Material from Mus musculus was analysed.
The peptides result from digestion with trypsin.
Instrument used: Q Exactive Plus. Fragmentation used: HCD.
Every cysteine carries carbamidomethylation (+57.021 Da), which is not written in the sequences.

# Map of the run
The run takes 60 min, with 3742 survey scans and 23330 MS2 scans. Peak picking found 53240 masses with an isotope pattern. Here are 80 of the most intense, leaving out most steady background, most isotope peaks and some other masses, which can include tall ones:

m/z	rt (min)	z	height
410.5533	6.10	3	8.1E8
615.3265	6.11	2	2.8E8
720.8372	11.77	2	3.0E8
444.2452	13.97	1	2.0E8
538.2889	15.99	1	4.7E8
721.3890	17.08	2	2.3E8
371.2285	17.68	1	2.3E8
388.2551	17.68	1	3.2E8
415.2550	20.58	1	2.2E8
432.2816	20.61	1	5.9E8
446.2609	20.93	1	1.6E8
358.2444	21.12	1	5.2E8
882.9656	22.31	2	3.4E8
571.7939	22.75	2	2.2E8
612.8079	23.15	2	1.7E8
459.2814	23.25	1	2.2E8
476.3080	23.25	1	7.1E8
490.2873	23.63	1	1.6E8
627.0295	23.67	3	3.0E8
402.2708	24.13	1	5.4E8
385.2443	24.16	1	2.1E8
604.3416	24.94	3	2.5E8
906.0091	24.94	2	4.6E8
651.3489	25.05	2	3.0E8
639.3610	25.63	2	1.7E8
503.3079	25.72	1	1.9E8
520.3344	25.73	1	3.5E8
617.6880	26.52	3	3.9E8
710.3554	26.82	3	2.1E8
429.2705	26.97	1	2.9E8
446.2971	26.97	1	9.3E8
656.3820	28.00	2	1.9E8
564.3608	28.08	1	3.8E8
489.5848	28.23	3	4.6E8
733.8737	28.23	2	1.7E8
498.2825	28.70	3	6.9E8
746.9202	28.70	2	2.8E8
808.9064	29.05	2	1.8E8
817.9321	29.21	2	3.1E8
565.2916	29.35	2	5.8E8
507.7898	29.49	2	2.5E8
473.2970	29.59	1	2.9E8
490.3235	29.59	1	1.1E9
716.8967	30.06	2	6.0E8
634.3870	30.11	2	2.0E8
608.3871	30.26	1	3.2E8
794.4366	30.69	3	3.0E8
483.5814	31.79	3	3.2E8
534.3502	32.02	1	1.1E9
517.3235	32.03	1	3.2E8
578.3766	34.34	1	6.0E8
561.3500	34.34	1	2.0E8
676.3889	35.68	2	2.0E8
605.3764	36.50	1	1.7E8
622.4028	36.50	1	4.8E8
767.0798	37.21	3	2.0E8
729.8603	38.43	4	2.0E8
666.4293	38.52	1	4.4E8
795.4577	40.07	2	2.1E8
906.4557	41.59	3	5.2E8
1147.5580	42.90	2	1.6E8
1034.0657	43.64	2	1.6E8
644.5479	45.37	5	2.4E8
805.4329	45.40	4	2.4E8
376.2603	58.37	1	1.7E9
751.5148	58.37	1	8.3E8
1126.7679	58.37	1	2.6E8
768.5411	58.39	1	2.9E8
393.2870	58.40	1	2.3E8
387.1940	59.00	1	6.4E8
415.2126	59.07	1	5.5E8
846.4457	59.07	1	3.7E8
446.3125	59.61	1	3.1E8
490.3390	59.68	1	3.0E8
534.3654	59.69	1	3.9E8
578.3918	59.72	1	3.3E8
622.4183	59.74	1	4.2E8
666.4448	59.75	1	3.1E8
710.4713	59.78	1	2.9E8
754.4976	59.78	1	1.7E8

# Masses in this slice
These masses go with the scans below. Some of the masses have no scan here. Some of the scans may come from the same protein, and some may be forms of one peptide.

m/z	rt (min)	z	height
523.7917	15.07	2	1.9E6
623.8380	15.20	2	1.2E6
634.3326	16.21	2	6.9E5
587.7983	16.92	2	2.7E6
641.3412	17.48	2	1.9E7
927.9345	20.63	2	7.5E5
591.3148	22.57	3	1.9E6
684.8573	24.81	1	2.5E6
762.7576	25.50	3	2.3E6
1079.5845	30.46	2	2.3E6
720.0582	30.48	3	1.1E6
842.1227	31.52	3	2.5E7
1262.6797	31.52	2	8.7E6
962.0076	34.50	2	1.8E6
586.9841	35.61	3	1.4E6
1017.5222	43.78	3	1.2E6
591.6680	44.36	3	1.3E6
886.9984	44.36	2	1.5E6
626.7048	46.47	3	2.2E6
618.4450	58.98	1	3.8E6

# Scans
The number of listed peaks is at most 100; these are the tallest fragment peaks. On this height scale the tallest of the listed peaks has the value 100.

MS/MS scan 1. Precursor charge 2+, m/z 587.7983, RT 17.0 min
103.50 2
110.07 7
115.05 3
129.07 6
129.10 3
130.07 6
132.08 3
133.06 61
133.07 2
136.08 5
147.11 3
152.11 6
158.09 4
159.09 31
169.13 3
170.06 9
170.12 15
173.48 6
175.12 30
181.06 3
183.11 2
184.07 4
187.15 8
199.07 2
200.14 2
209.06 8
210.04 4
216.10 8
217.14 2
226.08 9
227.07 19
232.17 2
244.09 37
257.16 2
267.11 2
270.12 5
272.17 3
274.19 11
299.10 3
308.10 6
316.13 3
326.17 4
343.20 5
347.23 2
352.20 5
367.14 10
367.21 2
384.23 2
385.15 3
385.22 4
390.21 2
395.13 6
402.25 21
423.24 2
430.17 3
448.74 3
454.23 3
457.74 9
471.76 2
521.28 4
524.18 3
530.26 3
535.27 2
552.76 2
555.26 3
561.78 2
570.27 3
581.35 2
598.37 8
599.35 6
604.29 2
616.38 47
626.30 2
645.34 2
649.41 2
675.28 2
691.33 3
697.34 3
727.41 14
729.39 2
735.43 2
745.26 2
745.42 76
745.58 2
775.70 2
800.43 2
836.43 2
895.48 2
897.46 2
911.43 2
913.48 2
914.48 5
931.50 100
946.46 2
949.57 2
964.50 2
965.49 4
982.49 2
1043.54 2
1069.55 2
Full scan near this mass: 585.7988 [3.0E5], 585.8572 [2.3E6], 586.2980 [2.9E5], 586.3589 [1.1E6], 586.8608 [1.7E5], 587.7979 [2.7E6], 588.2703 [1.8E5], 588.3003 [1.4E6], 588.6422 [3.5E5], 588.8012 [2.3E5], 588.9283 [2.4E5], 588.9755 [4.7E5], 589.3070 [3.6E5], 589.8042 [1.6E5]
Hits:
1. DQWEK(hib)QVR (0.90)
Source protein: Catenin alpha-2 (Ctnna2, Q61301)
Assignments: y1-NH3 (158.09), W immonium (159.09), y1 (175.12), a2 (216.10), b2-H2O (226.08), b2-NH3 (227.07), b2 (244.09), y2-NH3 (257.16), y2 (274.19), WE internal (316.13), K(hib)Q internal (343.20), y3-NH3 (385.22), y3 (402.25), b3 (430.17), y6-NH3++ (457.74), y7-H2O++ (521.28), WEK(hib) internal (530.26), y4-H2O (598.37), y4-NH3 (599.35), y4 (616.38), y5-H2O (727.41), y5 (745.42), y6-NH3 (914.48), y6 (931.50)

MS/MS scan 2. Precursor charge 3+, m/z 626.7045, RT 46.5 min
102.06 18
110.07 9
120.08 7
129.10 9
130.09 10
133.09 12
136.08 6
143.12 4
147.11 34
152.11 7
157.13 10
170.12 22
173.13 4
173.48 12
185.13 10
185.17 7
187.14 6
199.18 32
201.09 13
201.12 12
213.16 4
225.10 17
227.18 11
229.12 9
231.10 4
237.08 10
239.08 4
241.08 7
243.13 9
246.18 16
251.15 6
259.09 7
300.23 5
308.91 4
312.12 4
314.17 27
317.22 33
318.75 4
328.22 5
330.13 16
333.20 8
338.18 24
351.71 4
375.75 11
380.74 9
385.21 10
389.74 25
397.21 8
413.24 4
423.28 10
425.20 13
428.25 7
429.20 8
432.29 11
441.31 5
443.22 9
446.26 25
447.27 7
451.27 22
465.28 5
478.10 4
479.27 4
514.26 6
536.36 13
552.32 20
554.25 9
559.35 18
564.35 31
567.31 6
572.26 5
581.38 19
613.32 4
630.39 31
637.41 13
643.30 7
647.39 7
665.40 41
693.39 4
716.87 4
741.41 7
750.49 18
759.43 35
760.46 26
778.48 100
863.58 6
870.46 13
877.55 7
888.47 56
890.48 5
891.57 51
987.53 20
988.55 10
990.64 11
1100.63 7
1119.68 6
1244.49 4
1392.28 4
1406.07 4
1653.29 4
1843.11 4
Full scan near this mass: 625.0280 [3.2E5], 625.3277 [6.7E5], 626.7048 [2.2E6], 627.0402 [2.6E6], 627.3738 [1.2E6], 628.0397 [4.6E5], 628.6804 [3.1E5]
Hits:
1. LLSHLK(hib)IVEEALEAVK (0.90)
Source protein: Catenin alpha-2 (Ctnna2, Q61301)
Assignments: E immonium (102.06), H immonium (110.07), y1-H2O (129.10), y1-NH3 (130.09), y1 (147.11), AL-CO internal (157.13), LS-CO internal (173.13), AL internal (185.13), IV-CO internal (185.17), a2 (199.18), EA internal (201.09), LS internal (201.12), IV internal (213.16), SH internal (225.10), b2 (227.18), VE internal (229.12), EE-CO internal (231.10), EE-H2O internal (241.08), LE internal (243.13), y2 (246.18), EE internal (259.09), LK(hib)-CO internal (300.23), EEA-H2O internal (312.12), EAL internal (314.17), y3 (317.22), LK(hib) internal (328.22), EEA internal (330.13), LSH internal (338.18), b6-H2O++ (380.74), ALEA internal (385.21), b6++ (389.74), y4-H2O (428.25), VEEA internal (429.20), LK(hib)I internal (441.31), EEAL internal (443.22), y4 (446.26), b4 (451.27), HLK(hib) internal (465.28), a5 (536.36), y5 (559.35), b5 (564.35), y6 (630.39), y7-H2O (741.41), a6 (750.49), y7 (759.43), b6 (778.48), a7 (863.58), y8-H2O (870.46), y8 (888.47), b7 (891.57), y9 (987.53), b8 (990.64), y10 (1100.63), b9 (1119.68)

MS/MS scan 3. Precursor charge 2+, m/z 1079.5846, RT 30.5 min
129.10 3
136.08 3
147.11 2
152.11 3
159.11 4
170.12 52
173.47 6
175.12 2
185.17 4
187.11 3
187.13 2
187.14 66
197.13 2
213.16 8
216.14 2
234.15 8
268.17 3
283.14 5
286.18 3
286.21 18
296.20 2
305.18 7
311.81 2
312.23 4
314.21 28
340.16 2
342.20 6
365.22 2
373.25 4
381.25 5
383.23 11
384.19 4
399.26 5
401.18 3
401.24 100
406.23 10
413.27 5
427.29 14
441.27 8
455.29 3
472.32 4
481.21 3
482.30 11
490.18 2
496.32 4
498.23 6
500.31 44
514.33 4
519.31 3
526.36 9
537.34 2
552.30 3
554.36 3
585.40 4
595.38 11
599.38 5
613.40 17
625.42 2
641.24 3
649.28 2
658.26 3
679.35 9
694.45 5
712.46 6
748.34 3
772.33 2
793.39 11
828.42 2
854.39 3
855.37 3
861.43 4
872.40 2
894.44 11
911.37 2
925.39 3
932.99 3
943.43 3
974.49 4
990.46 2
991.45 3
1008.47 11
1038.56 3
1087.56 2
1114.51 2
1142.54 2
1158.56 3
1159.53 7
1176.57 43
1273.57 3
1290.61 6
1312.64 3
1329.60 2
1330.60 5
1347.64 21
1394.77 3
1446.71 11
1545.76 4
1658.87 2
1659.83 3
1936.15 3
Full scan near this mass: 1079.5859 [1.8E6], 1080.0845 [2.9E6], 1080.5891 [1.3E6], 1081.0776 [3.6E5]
Hits:
1. SVK(hib)VIVVGNPANTNCLTASK (0.90)
Source protein: Malate dehydrogenase, cytoplasmic (Mdh1, P14152)
Assignments: y1-H2O (129.10), y1 (147.11), a2 (159.11), VI-CO internal (185.17), b2 (187.11), VI internal (213.16), y2-H2O (216.14), y2 (234.15), LTA-H2O internal (268.17), NPA internal (283.14), LTA internal (286.18), VK(hib)-CO internal (286.21), y3 (305.18), VIV internal (312.23), VK(hib) internal (314.21), GNPA internal (340.16), a3 (373.25), b3-H2O (383.23), PANT internal (384.19), ANTN internal (401.18), b3 (401.24), y4 (406.23), VK(hib)V internal (413.27), K(hib)VI internal (427.29), a4 (472.32), b4-H2O (482.30), NTNC internal (490.18), PANTN internal (498.23), b4 (500.31), y5 (519.31), VK(hib)VI internal (526.36), a5 (585.40), b5-H2O (595.38), b5 (613.40), PANTNC internal (658.26), y6 (679.35), b6-H2O (694.45), b6 (712.46), y7 (793.39), y8 (894.44), y9-H2O (990.46), y9-NH3 (991.45), y9 (1008.47), y11-H2O (1158.56), y11-NH3 (1159.53), y11 (1176.57), y12 (1290.61), y13-NH3 (1330.60), y13 (1347.64), y14 (1446.71), y15 (1545.76), y16 (1658.87)

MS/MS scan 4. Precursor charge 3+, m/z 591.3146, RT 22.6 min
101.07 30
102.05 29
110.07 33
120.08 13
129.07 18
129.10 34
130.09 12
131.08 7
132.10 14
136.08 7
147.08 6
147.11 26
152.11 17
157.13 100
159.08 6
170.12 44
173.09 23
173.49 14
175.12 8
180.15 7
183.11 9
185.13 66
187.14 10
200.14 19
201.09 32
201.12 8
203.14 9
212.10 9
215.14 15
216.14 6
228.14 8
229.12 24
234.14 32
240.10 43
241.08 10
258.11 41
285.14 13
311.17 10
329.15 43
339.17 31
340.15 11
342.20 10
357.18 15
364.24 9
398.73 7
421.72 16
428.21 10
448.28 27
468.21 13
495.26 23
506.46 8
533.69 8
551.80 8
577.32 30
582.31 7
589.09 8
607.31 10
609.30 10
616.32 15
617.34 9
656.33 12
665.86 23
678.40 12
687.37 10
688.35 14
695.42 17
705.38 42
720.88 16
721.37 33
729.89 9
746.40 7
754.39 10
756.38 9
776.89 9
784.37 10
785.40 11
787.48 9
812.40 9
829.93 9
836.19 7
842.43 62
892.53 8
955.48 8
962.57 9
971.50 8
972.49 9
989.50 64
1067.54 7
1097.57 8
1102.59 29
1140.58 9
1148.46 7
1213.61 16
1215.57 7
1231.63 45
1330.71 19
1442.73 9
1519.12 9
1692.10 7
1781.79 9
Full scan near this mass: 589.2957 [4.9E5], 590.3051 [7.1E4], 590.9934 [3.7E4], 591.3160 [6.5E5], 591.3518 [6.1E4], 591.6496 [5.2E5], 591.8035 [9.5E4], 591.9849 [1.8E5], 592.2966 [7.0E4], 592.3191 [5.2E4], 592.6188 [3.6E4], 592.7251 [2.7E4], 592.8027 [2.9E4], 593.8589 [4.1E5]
Hits:
1. IAEQVEIFHQEK(hib)SK (0.90)
Source protein: Catenin alpha-2 (Ctnna2, Q61301)
Assignments: Q immonium (101.07), E immonium (102.05), H immonium (110.07), F immonium (120.08), y1-H2O (129.10), y1-NH3 (130.09), y1 (147.11), a2 (157.13), AE-CO internal (173.09), b2 (185.13), QV-CO internal (200.14), AE internal (201.09), VE-CO internal (201.12), y2-H2O (216.14), QV internal (228.14), VE internal (229.12), y2 (234.14), EQ-H2O internal (240.10), EQ internal (258.11), FH internal (285.14), AEQ internal (329.15), EQV-H2O internal (339.17), VEI internal (342.20), EQV internal (357.18), y6++ (421.72), AEQV internal (428.21), y3 (448.28), y7++ (495.26), y8++ (551.80), y4 (577.32), y9-H2O++ (607.31), HQEK(hib) internal (609.30), y9++ (616.32), y10++ (665.86), y5-H2O (687.37), y5-NH3 (688.35), y5 (705.38), y11-H2O++ (720.88), y11-NH3++ (721.37), y11++ (729.89), y12-H2O++ (785.40), y13++ (829.93), y6 (842.43), y7-H2O (971.50), y7-NH3 (972.49), y7 (989.50), y8 (1102.59), y9-H2O (1213.61), y9 (1231.63), y10 (1330.71)

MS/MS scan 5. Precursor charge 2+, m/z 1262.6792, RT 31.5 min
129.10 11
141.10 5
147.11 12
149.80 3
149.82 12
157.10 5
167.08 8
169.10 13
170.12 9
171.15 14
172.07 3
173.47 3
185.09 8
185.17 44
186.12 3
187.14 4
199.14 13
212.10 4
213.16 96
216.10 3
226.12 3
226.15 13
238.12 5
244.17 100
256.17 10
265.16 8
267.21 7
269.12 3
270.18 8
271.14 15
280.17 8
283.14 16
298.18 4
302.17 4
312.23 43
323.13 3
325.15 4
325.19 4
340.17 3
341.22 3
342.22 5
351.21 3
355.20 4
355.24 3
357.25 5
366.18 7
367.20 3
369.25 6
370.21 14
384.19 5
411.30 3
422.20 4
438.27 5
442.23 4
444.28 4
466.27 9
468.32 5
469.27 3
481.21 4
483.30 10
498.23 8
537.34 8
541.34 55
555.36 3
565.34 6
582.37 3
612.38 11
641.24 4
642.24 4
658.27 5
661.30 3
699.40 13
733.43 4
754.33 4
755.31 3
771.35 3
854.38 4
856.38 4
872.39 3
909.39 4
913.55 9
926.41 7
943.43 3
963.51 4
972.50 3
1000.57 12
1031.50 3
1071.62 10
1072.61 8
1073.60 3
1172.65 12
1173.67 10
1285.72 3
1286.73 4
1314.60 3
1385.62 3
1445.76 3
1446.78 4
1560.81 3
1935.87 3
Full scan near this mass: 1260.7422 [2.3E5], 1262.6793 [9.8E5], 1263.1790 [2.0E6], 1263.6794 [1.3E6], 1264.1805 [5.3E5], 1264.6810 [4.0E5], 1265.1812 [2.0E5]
Hits:
1. VIVVGNPANTNCLTASK(hib)SAPSIPK (0.90)
Source protein: Malate dehydrogenase, cytoplasmic (Mdh1, P14152)
Assignments: y1-H2O (129.10), PA-CO internal (141.10), y1 (147.11), VG internal (157.10), PS-H2O internal (167.08), PA internal (169.10), VV-CO internal (171.15), GN internal (172.07), PS internal (185.09), a2 (185.17), VV internal (199.14), NP internal (212.10), b2 (213.16), NT internal (216.10), y2-H2O (226.15), y2 (244.17), VVG internal (256.17), GNP internal (269.12), VGN internal (271.14), PSI-H2O internal (280.17), NPA internal (283.14), PSI internal (298.18), SK(hib) internal (302.17), b3 (312.23), GNPA internal (340.17), y3 (357.25), IVVG internal (369.25), VVGN internal (370.21), PANT internal (384.19), b4 (411.30), y4 (444.28), b5 (468.32), PANTN internal (498.23), y5 (541.34), b6-NH3 (565.34), b6 (582.37), y6 (612.38), PANTNC internal (658.27), y7 (699.40), b8-NH3 (733.43), y8 (913.55), y9 (1000.57), y10 (1071.62), y11 (1172.65), y13 (1445.76)

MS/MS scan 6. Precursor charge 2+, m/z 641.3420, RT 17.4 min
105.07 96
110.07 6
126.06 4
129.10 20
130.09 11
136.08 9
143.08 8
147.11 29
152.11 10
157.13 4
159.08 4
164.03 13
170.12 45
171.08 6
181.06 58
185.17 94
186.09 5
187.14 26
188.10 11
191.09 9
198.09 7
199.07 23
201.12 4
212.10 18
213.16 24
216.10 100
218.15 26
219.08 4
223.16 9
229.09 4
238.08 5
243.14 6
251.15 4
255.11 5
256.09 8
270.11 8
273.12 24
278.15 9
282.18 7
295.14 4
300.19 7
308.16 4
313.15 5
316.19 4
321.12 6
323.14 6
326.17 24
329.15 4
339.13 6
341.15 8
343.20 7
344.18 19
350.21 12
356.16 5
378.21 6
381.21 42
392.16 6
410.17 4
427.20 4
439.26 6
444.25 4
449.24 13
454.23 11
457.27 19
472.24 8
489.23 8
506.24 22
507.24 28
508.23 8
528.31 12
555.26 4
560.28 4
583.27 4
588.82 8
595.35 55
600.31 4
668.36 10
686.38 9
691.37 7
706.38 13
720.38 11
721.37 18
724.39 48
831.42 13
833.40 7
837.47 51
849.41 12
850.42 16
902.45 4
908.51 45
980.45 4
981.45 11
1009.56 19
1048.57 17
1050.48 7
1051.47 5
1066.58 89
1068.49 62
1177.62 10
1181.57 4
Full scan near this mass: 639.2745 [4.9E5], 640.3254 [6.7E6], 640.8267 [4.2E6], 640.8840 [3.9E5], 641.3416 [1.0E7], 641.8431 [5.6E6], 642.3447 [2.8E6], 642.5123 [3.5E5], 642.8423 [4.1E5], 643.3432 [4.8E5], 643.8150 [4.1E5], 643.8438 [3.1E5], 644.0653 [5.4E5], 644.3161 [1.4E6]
Hits:
1. SQGTALEK(hib)YAK (0.90)
Source protein: Malate dehydrogenase, cytoplasmic (Mdh1, P14152)
Assignments: y1-H2O (129.10), y1-NH3 (130.09), Y immonium (136.08), y1 (147.11), GT internal (159.08), QG internal (186.09), a2 (188.10), b2-H2O (198.09), b2-NH3 (199.07), y2-NH3 (201.12), b2 (216.10), y2 (218.15), LE internal (243.14), b3-H2O (255.11), b3-NH3 (256.09), b3 (273.12), EK(hib)-CO internal (316.19), EK(hib)-H2O internal (326.17), GTAL internal (343.20), EK(hib) internal (344.18), K(hib)Y-CO internal (350.21), b4-H2O (356.16), K(hib)Y internal (378.21), y3 (381.21), LEK(hib)-H2O internal (439.26), K(hib)YA internal (449.24), LEK(hib) internal (457.27), EK(hib)Y internal (507.24), ALEK(hib) internal (528.31), y10-H2O++ (588.82), y4 (595.35), y5-H2O (706.38), y5 (724.39), y6 (837.47), y7 (908.51), y8 (1009.56), y9-H2O (1048.57), y9 (1066.58), y10-NH3 (1177.62)

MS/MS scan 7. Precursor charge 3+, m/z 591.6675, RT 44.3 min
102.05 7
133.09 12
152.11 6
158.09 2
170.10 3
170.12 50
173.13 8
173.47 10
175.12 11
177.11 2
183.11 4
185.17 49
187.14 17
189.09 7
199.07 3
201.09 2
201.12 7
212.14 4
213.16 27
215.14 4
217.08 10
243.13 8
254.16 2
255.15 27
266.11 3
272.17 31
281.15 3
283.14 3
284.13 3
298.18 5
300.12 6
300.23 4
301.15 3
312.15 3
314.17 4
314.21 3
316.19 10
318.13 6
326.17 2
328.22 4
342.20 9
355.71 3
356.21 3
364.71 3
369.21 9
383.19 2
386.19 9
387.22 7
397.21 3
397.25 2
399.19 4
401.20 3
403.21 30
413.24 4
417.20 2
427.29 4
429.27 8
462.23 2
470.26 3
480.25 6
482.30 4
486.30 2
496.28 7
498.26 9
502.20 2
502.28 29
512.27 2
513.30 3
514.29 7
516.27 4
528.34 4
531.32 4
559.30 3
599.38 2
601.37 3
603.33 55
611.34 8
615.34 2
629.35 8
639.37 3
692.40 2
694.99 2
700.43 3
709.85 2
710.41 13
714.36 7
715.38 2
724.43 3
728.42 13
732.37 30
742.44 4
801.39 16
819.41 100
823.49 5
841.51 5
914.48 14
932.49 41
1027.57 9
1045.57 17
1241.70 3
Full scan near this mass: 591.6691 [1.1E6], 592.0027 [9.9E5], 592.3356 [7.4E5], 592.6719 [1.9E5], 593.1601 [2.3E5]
Hits:
1. VLEATK(hib)LLSETVMPR (0.90)
Source protein: Catenin alpha-2 (Ctnna2, Q61301)
Assignments: E immonium (102.05), y1-NH3 (158.09), LS-CO internal (173.13), y1 (175.12), LS-H2O internal (183.11), a2 (185.17), SE-CO internal (189.09), SE-H2O internal (199.07), EA internal (201.09), LS internal (201.12), b2 (213.16), SE internal (217.08), y4-NH3++ (243.13), y2-NH3 (255.15), y2 (272.17), TK(hib)-H2O internal (298.18), SET-H2O internal (300.12), K(hib)L-CO internal (300.23), LEA internal (314.17), a3 (314.21), TK(hib) internal (316.19), SET internal (318.13), K(hib)L internal (328.22), b3 (342.20), b6-H2O++ (355.71), b6++ (364.71), ATK(hib)-H2O internal (369.21), y3-NH3 (386.19), ATK(hib) internal (387.22), y7-H2O++ (401.20), y3 (403.21), b4 (413.24), SETV internal (417.20), TK(hib)L internal (429.27), a5 (486.30), b5-H2O (496.28), y4 (502.28), b5 (514.29), EATK(hib) internal (516.27), K(hib)LLS internal (528.34), y5 (603.33), b6-H2O (710.41), y6-H2O (714.36), b6 (728.42), y6 (732.37), y7-H2O (801.39), y7 (819.41), b7-H2O (823.49), b7 (841.51), y8-H2O (914.48), y8 (932.49), y9-H2O (1027.57), y9 (1045.57), y10-H2O (1241.70)

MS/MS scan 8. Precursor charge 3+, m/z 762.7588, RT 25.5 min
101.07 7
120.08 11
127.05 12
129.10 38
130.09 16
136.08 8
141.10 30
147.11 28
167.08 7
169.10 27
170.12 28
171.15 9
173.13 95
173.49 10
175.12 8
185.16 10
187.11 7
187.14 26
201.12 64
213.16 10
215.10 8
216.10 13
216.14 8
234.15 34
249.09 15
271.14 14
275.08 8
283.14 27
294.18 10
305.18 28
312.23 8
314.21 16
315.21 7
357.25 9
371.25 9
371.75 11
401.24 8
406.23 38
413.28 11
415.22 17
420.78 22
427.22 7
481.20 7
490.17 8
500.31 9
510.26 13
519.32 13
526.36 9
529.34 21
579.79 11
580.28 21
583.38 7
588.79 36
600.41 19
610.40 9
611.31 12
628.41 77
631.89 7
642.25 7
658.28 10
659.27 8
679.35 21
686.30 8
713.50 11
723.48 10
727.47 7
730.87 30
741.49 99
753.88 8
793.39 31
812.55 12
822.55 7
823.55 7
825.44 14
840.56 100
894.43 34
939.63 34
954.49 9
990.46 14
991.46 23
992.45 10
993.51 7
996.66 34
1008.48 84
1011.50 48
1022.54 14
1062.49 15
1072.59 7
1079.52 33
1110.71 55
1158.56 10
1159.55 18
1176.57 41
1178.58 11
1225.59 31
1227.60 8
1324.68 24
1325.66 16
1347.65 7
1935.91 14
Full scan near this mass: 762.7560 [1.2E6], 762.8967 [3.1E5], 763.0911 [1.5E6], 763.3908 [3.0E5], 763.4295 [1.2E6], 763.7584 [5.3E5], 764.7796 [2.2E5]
Compared with scan 3, the neutral mass is about 128.10 Da heavier. Recurring here: scan 3's y4, y5, y6, y7, y8, y9, y11 and y13. Moved by the same mass: scan 3's b2 to 315.21 (b3 here), b3 to 529.34 (b4 here), b4 to 628.41 (b5 here), b5 to 741.49 (b6 here), b6 to 840.56 (b7 here).
Hits:
1. KSVK(hib)VIVVGNPANTNCLTASK (0.60)
2. K(hib)SVKVIVVGNPANTNCLTASK (0.25)
Source protein: Malate dehydrogenase, cytoplasmic (Mdh1, P14152)
Assignments, taking the likeliest candidate: y1-H2O (129.10), y1-NH3 (130.09), PA-CO internal (141.10), y1 (147.11), PA internal (169.10), VI-CO internal (185.16), SV internal (187.11), VI internal (213.16), NT internal (216.10), b2 (216.14), y2 (234.15), VGN internal (271.14), NC internal (275.08), NPA internal (283.14), y3 (305.18), VIV internal (312.23), VK(hib) internal (314.21), b3 (315.21), b6++ (371.25), SVK(hib) internal (401.24), y4 (406.23), VK(hib)V internal (413.28), b7++ (420.78), NTNC internal (490.17), SVK(hib)V internal (500.31), y5 (519.32), VK(hib)VI internal (526.36), b4 (529.34), y11-H2O++ (579.79), y11-NH3++ (580.28), y11++ (588.79), a5 (600.41), b5-H2O (610.40), b5 (628.41), y6 (679.35), a6 (713.50), b6-H2O (723.48), b6 (741.49), y7 (793.39), b7-H2O (822.55), b7-NH3 (823.55), b7 (840.56), y8 (894.43), b8 (939.63), y9-H2O (990.46), y9-NH3 (991.46), b9 (996.66), y9 (1008.48), y10-NH3 (1062.49), y10 (1079.52), b10 (1110.71), y11-H2O (1158.56), y11-NH3 (1159.55), y11 (1176.57), y13 (1347.65)

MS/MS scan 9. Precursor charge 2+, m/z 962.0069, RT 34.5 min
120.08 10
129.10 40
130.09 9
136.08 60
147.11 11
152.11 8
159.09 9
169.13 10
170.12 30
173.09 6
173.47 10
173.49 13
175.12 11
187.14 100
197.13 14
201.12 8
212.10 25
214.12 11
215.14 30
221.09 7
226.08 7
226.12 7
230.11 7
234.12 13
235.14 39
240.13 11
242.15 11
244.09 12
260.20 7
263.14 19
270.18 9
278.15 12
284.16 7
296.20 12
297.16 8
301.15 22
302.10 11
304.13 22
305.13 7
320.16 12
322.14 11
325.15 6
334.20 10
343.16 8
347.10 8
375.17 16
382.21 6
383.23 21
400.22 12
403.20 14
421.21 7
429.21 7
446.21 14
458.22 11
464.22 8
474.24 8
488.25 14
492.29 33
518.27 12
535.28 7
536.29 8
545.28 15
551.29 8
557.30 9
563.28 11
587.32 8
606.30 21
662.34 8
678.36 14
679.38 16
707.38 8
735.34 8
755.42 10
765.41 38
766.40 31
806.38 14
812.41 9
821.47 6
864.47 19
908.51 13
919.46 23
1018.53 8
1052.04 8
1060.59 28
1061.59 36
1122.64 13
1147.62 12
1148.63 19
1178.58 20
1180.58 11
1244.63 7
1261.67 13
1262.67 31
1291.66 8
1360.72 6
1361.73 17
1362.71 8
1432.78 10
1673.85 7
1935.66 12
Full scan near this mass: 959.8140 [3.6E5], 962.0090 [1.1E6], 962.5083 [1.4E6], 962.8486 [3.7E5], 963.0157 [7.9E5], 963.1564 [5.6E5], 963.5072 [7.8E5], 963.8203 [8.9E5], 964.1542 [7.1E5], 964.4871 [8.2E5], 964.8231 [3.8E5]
Hits:
1. VYGTAAVNSPVVSWK(hib)MK (0.90)
Source protein: Catenin alpha-2 (Ctnna2, Q61301)
Assignments: y1-H2O (129.10), y1-NH3 (130.09), Y immonium (136.08), y1 (147.11), W immonium (159.09), GTA-H2O internal (212.10), GTA internal (230.11), a2 (235.14), AAV internal (242.15), b2 (263.14), y2 (278.15), SPV internal (284.16), PVV internal (296.20), VNS internal (301.15), YGT-H2O internal (304.13), b3 (320.16), YGT internal (322.14), SPVV internal (383.23), b4-H2O (403.20), b4 (421.21), b5-H2O (474.24), SWK(hib) internal (488.25), y3 (492.29), b6-H2O (545.28), b6 (563.28), VSWK(hib) internal (587.32), b7 (662.34), y4 (678.36), y12-H2O++ (707.38), y5 (765.41), y6 (864.47), y8 (1060.59), y8 isotope (1061.59), y9 (1147.62), y10-NH3 (1244.63), y10 (1261.67), y11 (1360.72)

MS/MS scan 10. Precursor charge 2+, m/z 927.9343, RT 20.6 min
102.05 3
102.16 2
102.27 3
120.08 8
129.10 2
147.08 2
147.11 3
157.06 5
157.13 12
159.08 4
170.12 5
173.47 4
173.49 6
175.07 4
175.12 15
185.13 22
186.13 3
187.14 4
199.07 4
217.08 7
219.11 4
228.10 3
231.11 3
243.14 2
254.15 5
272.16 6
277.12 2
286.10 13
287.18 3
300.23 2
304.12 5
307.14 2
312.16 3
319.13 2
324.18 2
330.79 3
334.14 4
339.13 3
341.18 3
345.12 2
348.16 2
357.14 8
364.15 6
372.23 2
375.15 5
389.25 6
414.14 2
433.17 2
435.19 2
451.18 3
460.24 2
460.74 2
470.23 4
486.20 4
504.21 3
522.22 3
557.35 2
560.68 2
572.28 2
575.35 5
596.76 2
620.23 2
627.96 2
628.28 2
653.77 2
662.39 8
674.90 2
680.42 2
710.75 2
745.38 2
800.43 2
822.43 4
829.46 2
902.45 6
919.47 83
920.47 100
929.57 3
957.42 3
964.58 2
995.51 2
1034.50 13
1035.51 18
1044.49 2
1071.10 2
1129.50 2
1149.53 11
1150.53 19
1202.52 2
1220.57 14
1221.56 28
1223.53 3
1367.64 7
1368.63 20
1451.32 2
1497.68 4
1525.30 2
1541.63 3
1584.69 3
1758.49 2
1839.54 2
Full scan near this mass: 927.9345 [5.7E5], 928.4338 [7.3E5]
Hits:
1. IASSEFADDPCSSVK(hib)R (0.90)
Source protein: Catenin alpha-2 (Ctnna2, Q61301)
Assignments: E immonium (102.05), F immonium (120.08), a2 (157.13), y1 (175.12), b2 (185.13), b2 isotope (186.13), b3-H2O (254.15), b3 (272.16), SSE-H2O internal (286.10), SSE internal (304.12), b4-H2O (341.18), PCS internal (345.12), EFA internal (348.16), SEF internal (364.15), y2-NH3 (372.23), ASSE internal (375.15), y2 (389.25), SEFA internal (435.19), SSEF internal (451.18), b5-H2O (470.23), y4-H2O (557.35), y4 (575.35), y5 (662.39), y6 (822.43), y7-NH3 (902.45), y7 (919.47), y8 (1034.50), y9 (1149.53), y10 (1220.57), y11 (1367.64)

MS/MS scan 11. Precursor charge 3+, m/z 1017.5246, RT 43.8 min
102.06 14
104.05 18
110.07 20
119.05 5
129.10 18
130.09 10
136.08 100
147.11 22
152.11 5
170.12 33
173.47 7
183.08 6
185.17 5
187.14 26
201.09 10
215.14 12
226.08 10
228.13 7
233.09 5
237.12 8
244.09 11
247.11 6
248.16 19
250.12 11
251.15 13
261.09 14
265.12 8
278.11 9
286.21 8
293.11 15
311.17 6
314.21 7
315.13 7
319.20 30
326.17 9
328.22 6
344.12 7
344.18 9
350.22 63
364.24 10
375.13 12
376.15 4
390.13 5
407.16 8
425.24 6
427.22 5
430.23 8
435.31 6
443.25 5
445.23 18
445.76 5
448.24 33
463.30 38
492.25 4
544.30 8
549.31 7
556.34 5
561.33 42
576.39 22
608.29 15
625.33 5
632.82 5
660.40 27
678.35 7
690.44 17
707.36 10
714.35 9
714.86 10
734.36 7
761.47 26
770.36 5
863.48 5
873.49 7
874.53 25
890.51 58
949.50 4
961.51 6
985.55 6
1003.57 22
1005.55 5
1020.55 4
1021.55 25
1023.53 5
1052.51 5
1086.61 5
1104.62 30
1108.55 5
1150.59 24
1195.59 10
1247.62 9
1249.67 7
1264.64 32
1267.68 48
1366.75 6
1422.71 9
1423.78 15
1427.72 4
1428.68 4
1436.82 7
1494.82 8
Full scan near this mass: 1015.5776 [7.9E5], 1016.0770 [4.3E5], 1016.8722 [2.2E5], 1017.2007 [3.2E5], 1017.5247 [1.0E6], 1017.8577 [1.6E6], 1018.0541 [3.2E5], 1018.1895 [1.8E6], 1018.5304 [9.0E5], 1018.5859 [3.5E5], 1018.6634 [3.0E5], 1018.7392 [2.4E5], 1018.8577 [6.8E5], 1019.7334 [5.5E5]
Hits:
1. VIHIINAEMENYEAGVYTEK(hib)VLEATK (0.90)
Source protein: Catenin alpha-2 (Ctnna2, Q61301)
Assignments: E immonium (102.06), M immonium (104.05), H immonium (110.07), y1-H2O (129.10), y1-NH3 (130.09), Y immonium (136.08), y1 (147.11), AE-H2O internal (183.08), a2 (185.17), AE internal (201.09), EN-H2O internal (226.08), IN internal (228.13), YT-CO internal (237.12), EN internal (244.09), YT-H2O internal (247.11), y2 (248.16), NY-CO internal (250.12), IH internal (251.15), EM internal (261.09), YT internal (265.12), NY internal (278.11), K(hib)V-CO internal (286.21), YE internal (293.11), K(hib)V internal (314.21), NAE internal (315.13), y3 (319.20), EK(hib)-H2O internal (326.17), EK(hib) internal (344.18), b3 (350.22), IHI internal (364.24), MEN internal (375.13), ENY internal (407.16), EK(hib)V-H2O internal (425.24), TEK(hib)-H2O internal (427.22), y4-H2O (430.23), a4 (435.31), EK(hib)V internal (443.25), TEK(hib) internal (445.23), b8++ (445.76), y4 (448.24), b4 (463.30), y5-NH3 (544.30), EK(hib)VL internal (556.34), y5 (561.33), b5 (576.39), YTEK(hib) internal (608.29), b11++ (632.82), y6 (660.40), b6 (690.44), b12++ (714.35), b7 (761.47), b13-NH3++ (770.36), b8-NH3 (873.49), y7 (874.53), b8 (890.51), y8 (1003.57), b9 (1021.55), y9-H2O (1086.61), y9 (1104.62), b10 (1150.59), b11-NH3 (1247.62), y10-H2O (1249.67), b11 (1264.64), y10 (1267.68), y11 (1366.75), y12 (1423.78), b12 (1427.72), y13 (1494.82)

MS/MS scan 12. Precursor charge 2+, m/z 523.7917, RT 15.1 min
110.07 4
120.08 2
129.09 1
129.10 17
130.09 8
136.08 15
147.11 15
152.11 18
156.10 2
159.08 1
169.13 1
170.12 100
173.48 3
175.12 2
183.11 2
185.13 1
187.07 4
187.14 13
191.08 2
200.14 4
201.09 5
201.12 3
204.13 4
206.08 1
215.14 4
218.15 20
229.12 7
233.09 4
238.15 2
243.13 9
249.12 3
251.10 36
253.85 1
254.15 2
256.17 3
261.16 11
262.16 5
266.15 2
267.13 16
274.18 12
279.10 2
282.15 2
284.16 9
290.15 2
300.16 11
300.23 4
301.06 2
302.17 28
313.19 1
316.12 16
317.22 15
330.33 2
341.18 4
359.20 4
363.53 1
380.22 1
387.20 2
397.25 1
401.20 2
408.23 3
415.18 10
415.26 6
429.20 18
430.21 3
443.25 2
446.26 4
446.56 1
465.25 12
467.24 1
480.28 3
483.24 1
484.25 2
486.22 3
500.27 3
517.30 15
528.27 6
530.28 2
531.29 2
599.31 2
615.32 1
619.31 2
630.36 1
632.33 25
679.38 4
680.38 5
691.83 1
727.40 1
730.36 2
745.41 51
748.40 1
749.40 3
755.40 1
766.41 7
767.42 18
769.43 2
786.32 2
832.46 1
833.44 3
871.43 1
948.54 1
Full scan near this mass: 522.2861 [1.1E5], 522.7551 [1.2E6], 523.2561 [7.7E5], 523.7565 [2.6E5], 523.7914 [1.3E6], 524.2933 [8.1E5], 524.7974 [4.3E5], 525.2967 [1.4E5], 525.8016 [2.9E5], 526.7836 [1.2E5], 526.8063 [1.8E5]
Hits:
1. SK(hib)LDAEVAK (0.90)
Source protein: Catenin alpha-2 (Ctnna2, Q61301)
Assignments: y1-H2O (129.10), y1-NH3 (130.09), y1 (147.11), y2-H2O (200.14), y2-NH3 (201.12), y2 (218.15), a2 (274.18), b2-H2O (284.16), LDA internal (300.16), b2 (302.17), DAE internal (316.12), y3 (317.22), b3-H2O (397.25), DAEV internal (415.18), b3 (415.26), LDAE internal (429.20), K(hib)LD internal (443.25), y4 (446.26), y8++ (480.28), y5-NH3 (500.27), y5 (517.30), b4 (530.28), y6 (632.33), y7-H2O (727.40), b6 (730.36), y7 (745.41)

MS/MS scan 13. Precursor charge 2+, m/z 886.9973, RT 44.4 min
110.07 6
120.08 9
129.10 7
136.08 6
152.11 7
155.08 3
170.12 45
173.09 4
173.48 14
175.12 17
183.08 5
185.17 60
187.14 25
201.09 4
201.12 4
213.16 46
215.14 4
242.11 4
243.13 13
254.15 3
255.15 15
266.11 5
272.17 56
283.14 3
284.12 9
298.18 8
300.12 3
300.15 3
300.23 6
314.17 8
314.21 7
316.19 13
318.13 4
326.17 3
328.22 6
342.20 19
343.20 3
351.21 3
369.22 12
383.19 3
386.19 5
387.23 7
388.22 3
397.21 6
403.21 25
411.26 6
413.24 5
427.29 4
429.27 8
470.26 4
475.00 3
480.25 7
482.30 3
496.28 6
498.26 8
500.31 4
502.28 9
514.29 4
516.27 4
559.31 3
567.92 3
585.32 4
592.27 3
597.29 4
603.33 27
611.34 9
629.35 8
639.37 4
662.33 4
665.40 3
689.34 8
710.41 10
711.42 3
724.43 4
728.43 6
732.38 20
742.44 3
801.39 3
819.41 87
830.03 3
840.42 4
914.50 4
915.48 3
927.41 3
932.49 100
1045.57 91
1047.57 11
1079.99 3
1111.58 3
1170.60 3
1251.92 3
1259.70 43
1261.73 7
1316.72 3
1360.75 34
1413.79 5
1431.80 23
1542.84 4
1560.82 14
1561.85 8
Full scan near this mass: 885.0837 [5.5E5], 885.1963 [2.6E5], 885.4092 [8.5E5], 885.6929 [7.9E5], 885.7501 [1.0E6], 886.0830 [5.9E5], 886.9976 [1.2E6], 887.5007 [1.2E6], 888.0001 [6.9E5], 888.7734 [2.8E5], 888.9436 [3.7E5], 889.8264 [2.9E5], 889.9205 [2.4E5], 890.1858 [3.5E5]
Same neutral mass as scan 7, at another charge and at about the same time. Recurring here: scan 7's y2, y3, y4, y5, y6, y7, y8 and y9.
Hits:
1. VLEATK(hib)LLSETVMPR (0.90)
Source protein: Catenin alpha-2 (Ctnna2, Q61301)
Assignments: AT-H2O internal (155.08), AT internal (173.09), y1 (175.12), EA-H2O internal (183.08), a2 (185.17), EA internal (201.09), LS internal (201.12), b2 (213.16), LE-CO internal (215.14), LE internal (243.13), y2-NH3 (255.15), y2 (272.17), TK(hib)-H2O internal (298.18), SET-H2O internal (300.12), K(hib)L-CO internal (300.23), LEA internal (314.17), a3 (314.21), TK(hib) internal (316.19), SET internal (318.13), K(hib)L internal (328.22), b3 (342.20), ATK(hib)-H2O internal (369.22), y3-NH3 (386.19), ATK(hib) internal (387.23), y3 (403.21), b4 (413.24), TK(hib)L internal (429.27), b5-H2O (496.28), ATK(hib)L internal (500.31), y4 (502.28), b5 (514.29), EATK(hib) internal (516.27), y5-H2O (585.32), y5 (603.33), b6-H2O (710.41), b6 (728.43), y6 (732.38), y7-H2O (801.39), y7 (819.41), y8 (932.49), y9 (1045.57), y10 (1259.70), y11 (1360.75), y12-H2O (1413.79), y12 (1431.80), y13-H2O (1542.84), y13 (1560.82)

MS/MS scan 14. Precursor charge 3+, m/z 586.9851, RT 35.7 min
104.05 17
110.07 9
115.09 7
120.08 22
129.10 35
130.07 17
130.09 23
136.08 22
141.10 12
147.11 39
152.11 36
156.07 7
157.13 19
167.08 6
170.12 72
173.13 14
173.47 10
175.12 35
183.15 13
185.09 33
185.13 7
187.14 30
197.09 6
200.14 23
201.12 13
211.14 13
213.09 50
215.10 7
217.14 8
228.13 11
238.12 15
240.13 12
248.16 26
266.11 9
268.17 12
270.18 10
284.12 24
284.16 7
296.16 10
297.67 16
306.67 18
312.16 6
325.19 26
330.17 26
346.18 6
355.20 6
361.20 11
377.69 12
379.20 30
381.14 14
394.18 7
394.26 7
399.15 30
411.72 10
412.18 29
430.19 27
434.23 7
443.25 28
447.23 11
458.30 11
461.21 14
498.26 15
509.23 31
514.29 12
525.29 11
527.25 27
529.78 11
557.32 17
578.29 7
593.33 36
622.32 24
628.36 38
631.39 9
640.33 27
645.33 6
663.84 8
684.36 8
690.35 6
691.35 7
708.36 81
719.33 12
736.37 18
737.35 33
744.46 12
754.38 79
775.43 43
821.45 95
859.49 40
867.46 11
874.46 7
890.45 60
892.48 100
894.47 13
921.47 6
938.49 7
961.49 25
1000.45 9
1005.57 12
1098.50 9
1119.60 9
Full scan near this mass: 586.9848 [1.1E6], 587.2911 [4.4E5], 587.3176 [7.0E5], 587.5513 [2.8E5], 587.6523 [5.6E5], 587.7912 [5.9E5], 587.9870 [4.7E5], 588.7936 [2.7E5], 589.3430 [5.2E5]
Hits:
1. EKGDPLNIAIDK(hib)MTK (0.90)
Source protein: Catenin alpha-2 (Ctnna2, Q61301)
Assignments: M immonium (104.05), y1-H2O (129.10), y1-NH3 (130.09), y1 (147.11), IA-CO internal (157.13), PL-CO internal (183.15), DP-CO internal (185.09), IA internal (185.13), LN-CO internal (200.14), PL internal (211.14), DP internal (213.09), LN internal (228.13), b2-H2O (240.13), y2 (248.16), b6-NH3++ (312.16), PLN internal (325.19), DK(hib) internal (330.17), K(hib)M internal (346.18), y3-H2O (361.20), b7++ (377.69), y3 (379.20), b4-H2O (412.18), b4 (430.19), b8++ (434.23), IDK(hib) internal (443.25), DK(hib)M internal (461.21), b5-H2O (509.23), AIDK(hib) internal (514.29), b5 (527.25), y4 (593.33), b6-H2O (622.32), b6 (640.33), y5-H2O (690.35), y5 (708.36), b7-H2O (736.37), b7-NH3 (737.35), b7 (754.38), y6 (821.45), b8 (867.46), y7-H2O (874.46), y7 (892.48), b9-NH3 (921.47), b9 (938.49), y8 (1005.57), y9 (1119.60)

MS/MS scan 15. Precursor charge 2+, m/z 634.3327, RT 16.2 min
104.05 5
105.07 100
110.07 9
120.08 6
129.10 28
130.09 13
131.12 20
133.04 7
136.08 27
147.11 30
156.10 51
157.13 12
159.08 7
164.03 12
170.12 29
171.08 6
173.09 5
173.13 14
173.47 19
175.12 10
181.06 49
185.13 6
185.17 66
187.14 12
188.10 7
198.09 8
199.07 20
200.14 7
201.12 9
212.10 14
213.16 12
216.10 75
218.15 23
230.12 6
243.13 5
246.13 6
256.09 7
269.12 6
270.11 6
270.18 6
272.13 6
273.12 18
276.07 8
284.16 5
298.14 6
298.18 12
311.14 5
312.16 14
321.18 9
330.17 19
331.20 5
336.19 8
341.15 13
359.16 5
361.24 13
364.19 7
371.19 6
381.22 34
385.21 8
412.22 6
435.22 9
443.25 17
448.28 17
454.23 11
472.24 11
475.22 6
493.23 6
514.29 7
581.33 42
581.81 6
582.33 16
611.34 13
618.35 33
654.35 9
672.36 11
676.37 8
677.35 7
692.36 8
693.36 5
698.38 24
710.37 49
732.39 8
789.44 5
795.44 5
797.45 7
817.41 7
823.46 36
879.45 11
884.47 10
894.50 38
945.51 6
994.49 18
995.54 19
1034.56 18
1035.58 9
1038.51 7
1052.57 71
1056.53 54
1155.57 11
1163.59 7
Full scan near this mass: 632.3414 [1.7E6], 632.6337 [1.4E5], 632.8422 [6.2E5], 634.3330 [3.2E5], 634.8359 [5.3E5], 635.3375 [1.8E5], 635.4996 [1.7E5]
Relative to scan 6, this peptide measures about 14.02 Da lighter. The peaks in common include that scan's b2, b3, y1, y2 and y3. Shifted by that mass: scan 6's y4 to 581.33, y5 to 710.37, y6 to 823.46, y7 to 894.50, y8 to 995.54.
Hits:
1. SQGTALEK(lac)YAK (0.90)
Source protein: Malate dehydrogenase, cytoplasmic (Mdh1, P14152)
Assignments: y1-H2O (129.10), y1-NH3 (130.09), Y immonium (136.08), y1 (147.11), a2 (188.10), b2-H2O (198.09), b2-NH3 (199.07), y2-H2O (200.14), y2-NH3 (201.12), GTA-H2O internal (212.10), b2 (216.10), y2 (218.15), GTA internal (230.12), b3-NH3 (256.09), b3 (273.12), y3-NH3 (364.19), y3 (381.22), b8-H2O++ (435.22), LEK(lac) internal (443.25), EK(lac)Y-H2O internal (475.22), EK(lac)Y internal (493.23), ALEK(lac) internal (514.29), y4 (581.33), y10-H2O++ (581.81), y5-H2O (692.36), y5 (710.37), y6 (823.46), y7 (894.50), y8 (995.54), y9-H2O (1034.56), y9 (1052.57), y10-NH3 (1163.59)

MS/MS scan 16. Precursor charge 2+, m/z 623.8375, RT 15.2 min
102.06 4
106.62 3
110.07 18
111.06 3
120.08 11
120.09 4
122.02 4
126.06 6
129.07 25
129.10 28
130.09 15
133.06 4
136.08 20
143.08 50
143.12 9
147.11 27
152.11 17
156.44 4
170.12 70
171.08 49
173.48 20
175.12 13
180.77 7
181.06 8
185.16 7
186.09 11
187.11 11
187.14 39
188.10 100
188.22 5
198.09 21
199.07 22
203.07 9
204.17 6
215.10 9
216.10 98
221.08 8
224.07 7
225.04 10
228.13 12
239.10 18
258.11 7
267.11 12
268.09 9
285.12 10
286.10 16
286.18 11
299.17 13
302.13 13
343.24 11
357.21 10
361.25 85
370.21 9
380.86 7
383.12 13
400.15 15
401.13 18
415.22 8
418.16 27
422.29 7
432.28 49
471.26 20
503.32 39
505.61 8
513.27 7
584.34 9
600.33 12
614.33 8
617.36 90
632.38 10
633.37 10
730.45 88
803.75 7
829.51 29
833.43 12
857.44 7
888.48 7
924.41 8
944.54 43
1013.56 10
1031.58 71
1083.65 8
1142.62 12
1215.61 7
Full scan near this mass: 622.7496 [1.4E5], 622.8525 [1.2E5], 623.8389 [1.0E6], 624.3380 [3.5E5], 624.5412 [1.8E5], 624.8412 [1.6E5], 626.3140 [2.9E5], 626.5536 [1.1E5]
Hits:
1. NTSDVINAAK(hib)K (0.90)
Source protein: Catenin alpha-2 (Ctnna2, Q61301)
Assignments: y1-H2O (129.10), y1-NH3 (130.09), AA internal (143.08), y1 (147.11), NA internal (186.09), DV-CO internal (187.11), a2 (188.10), b2-H2O (198.09), b2-NH3 (199.07), SD internal (203.07), DV internal (215.10), b2 (216.10), IN internal (228.13), b3-H2O (285.12), b3-NH3 (286.10), AK(hib) internal (286.18), INA internal (299.17), SDV internal (302.13), y2-H2O (343.24), y6-NH3++ (357.21), y2 (361.25), INAA internal (370.21), b4-H2O (400.15), b4-NH3 (401.13), SDVI internal (415.22), b4 (418.16), y3 (432.28), NAAK(hib) internal (471.26), y4 (503.32), y5-NH3 (600.33), y5 (617.36), y6 (730.45), y7 (829.51), y8 (944.54), y9-H2O (1013.56), y9 (1031.58)

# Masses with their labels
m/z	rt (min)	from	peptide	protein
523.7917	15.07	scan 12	SK(hib)LDAEVAK	Ctnna2
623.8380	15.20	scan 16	NTSDVINAAK(hib)K	Ctnna2
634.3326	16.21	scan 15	SQGTALEK(lac)YAK	Mdh1
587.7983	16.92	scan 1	DQWEK(hib)QVR	Ctnna2
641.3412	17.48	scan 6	SQGTALEK(hib)YAK	Mdh1
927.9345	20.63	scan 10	IASSEFADDPCSSVK(hib)R	Ctnna2
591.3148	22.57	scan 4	IAEQVEIFHQEK(hib)SK	Ctnna2
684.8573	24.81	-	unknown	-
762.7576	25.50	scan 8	KSVK(hib)VIVVGNPANTNCLTASK (site uncertain)	Mdh1
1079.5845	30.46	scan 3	SVK(hib)VIVVGNPANTNCLTASK	Mdh1
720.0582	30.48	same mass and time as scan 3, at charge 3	SVK(hib)VIVVGNPANTNCLTASK	Mdh1
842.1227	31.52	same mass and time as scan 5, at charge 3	VIVVGNPANTNCLTASK(hib)SAPSIPK	Mdh1
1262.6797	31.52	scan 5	VIVVGNPANTNCLTASK(hib)SAPSIPK	Mdh1
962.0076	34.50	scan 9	VYGTAAVNSPVVSWK(hib)MK	Ctnna2
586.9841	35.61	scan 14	EKGDPLNIAIDK(hib)MTK	Ctnna2
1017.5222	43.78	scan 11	VIHIINAEMENYEAGVYTEK(hib)VLEATK	Ctnna2
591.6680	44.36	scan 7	VLEATK(hib)LLSETVMPR	Ctnna2
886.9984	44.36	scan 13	VLEATK(hib)LLSETVMPR	Ctnna2
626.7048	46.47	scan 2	LLSHLK(hib)IVEEALEAVK	Ctnna2
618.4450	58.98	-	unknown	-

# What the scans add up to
- Scans 1, 2, 4, 7, 9, 10, 11, 12, 13, 14 and 16: 10 peptides of Catenin alpha-2 (Ctnna2, Q61301). These scans cover residues 105-120, 149-164, 357-371, 487-494, 550-584, 683-703, 737-747 and 893-909 of its 953 residues.
- Scans 3, 5, 6, 8 and 15: 4 peptides of Malate dehydrogenase, cytoplasmic (Mdh1, P14152). These scans cover residues 111-149 of its 334 residues.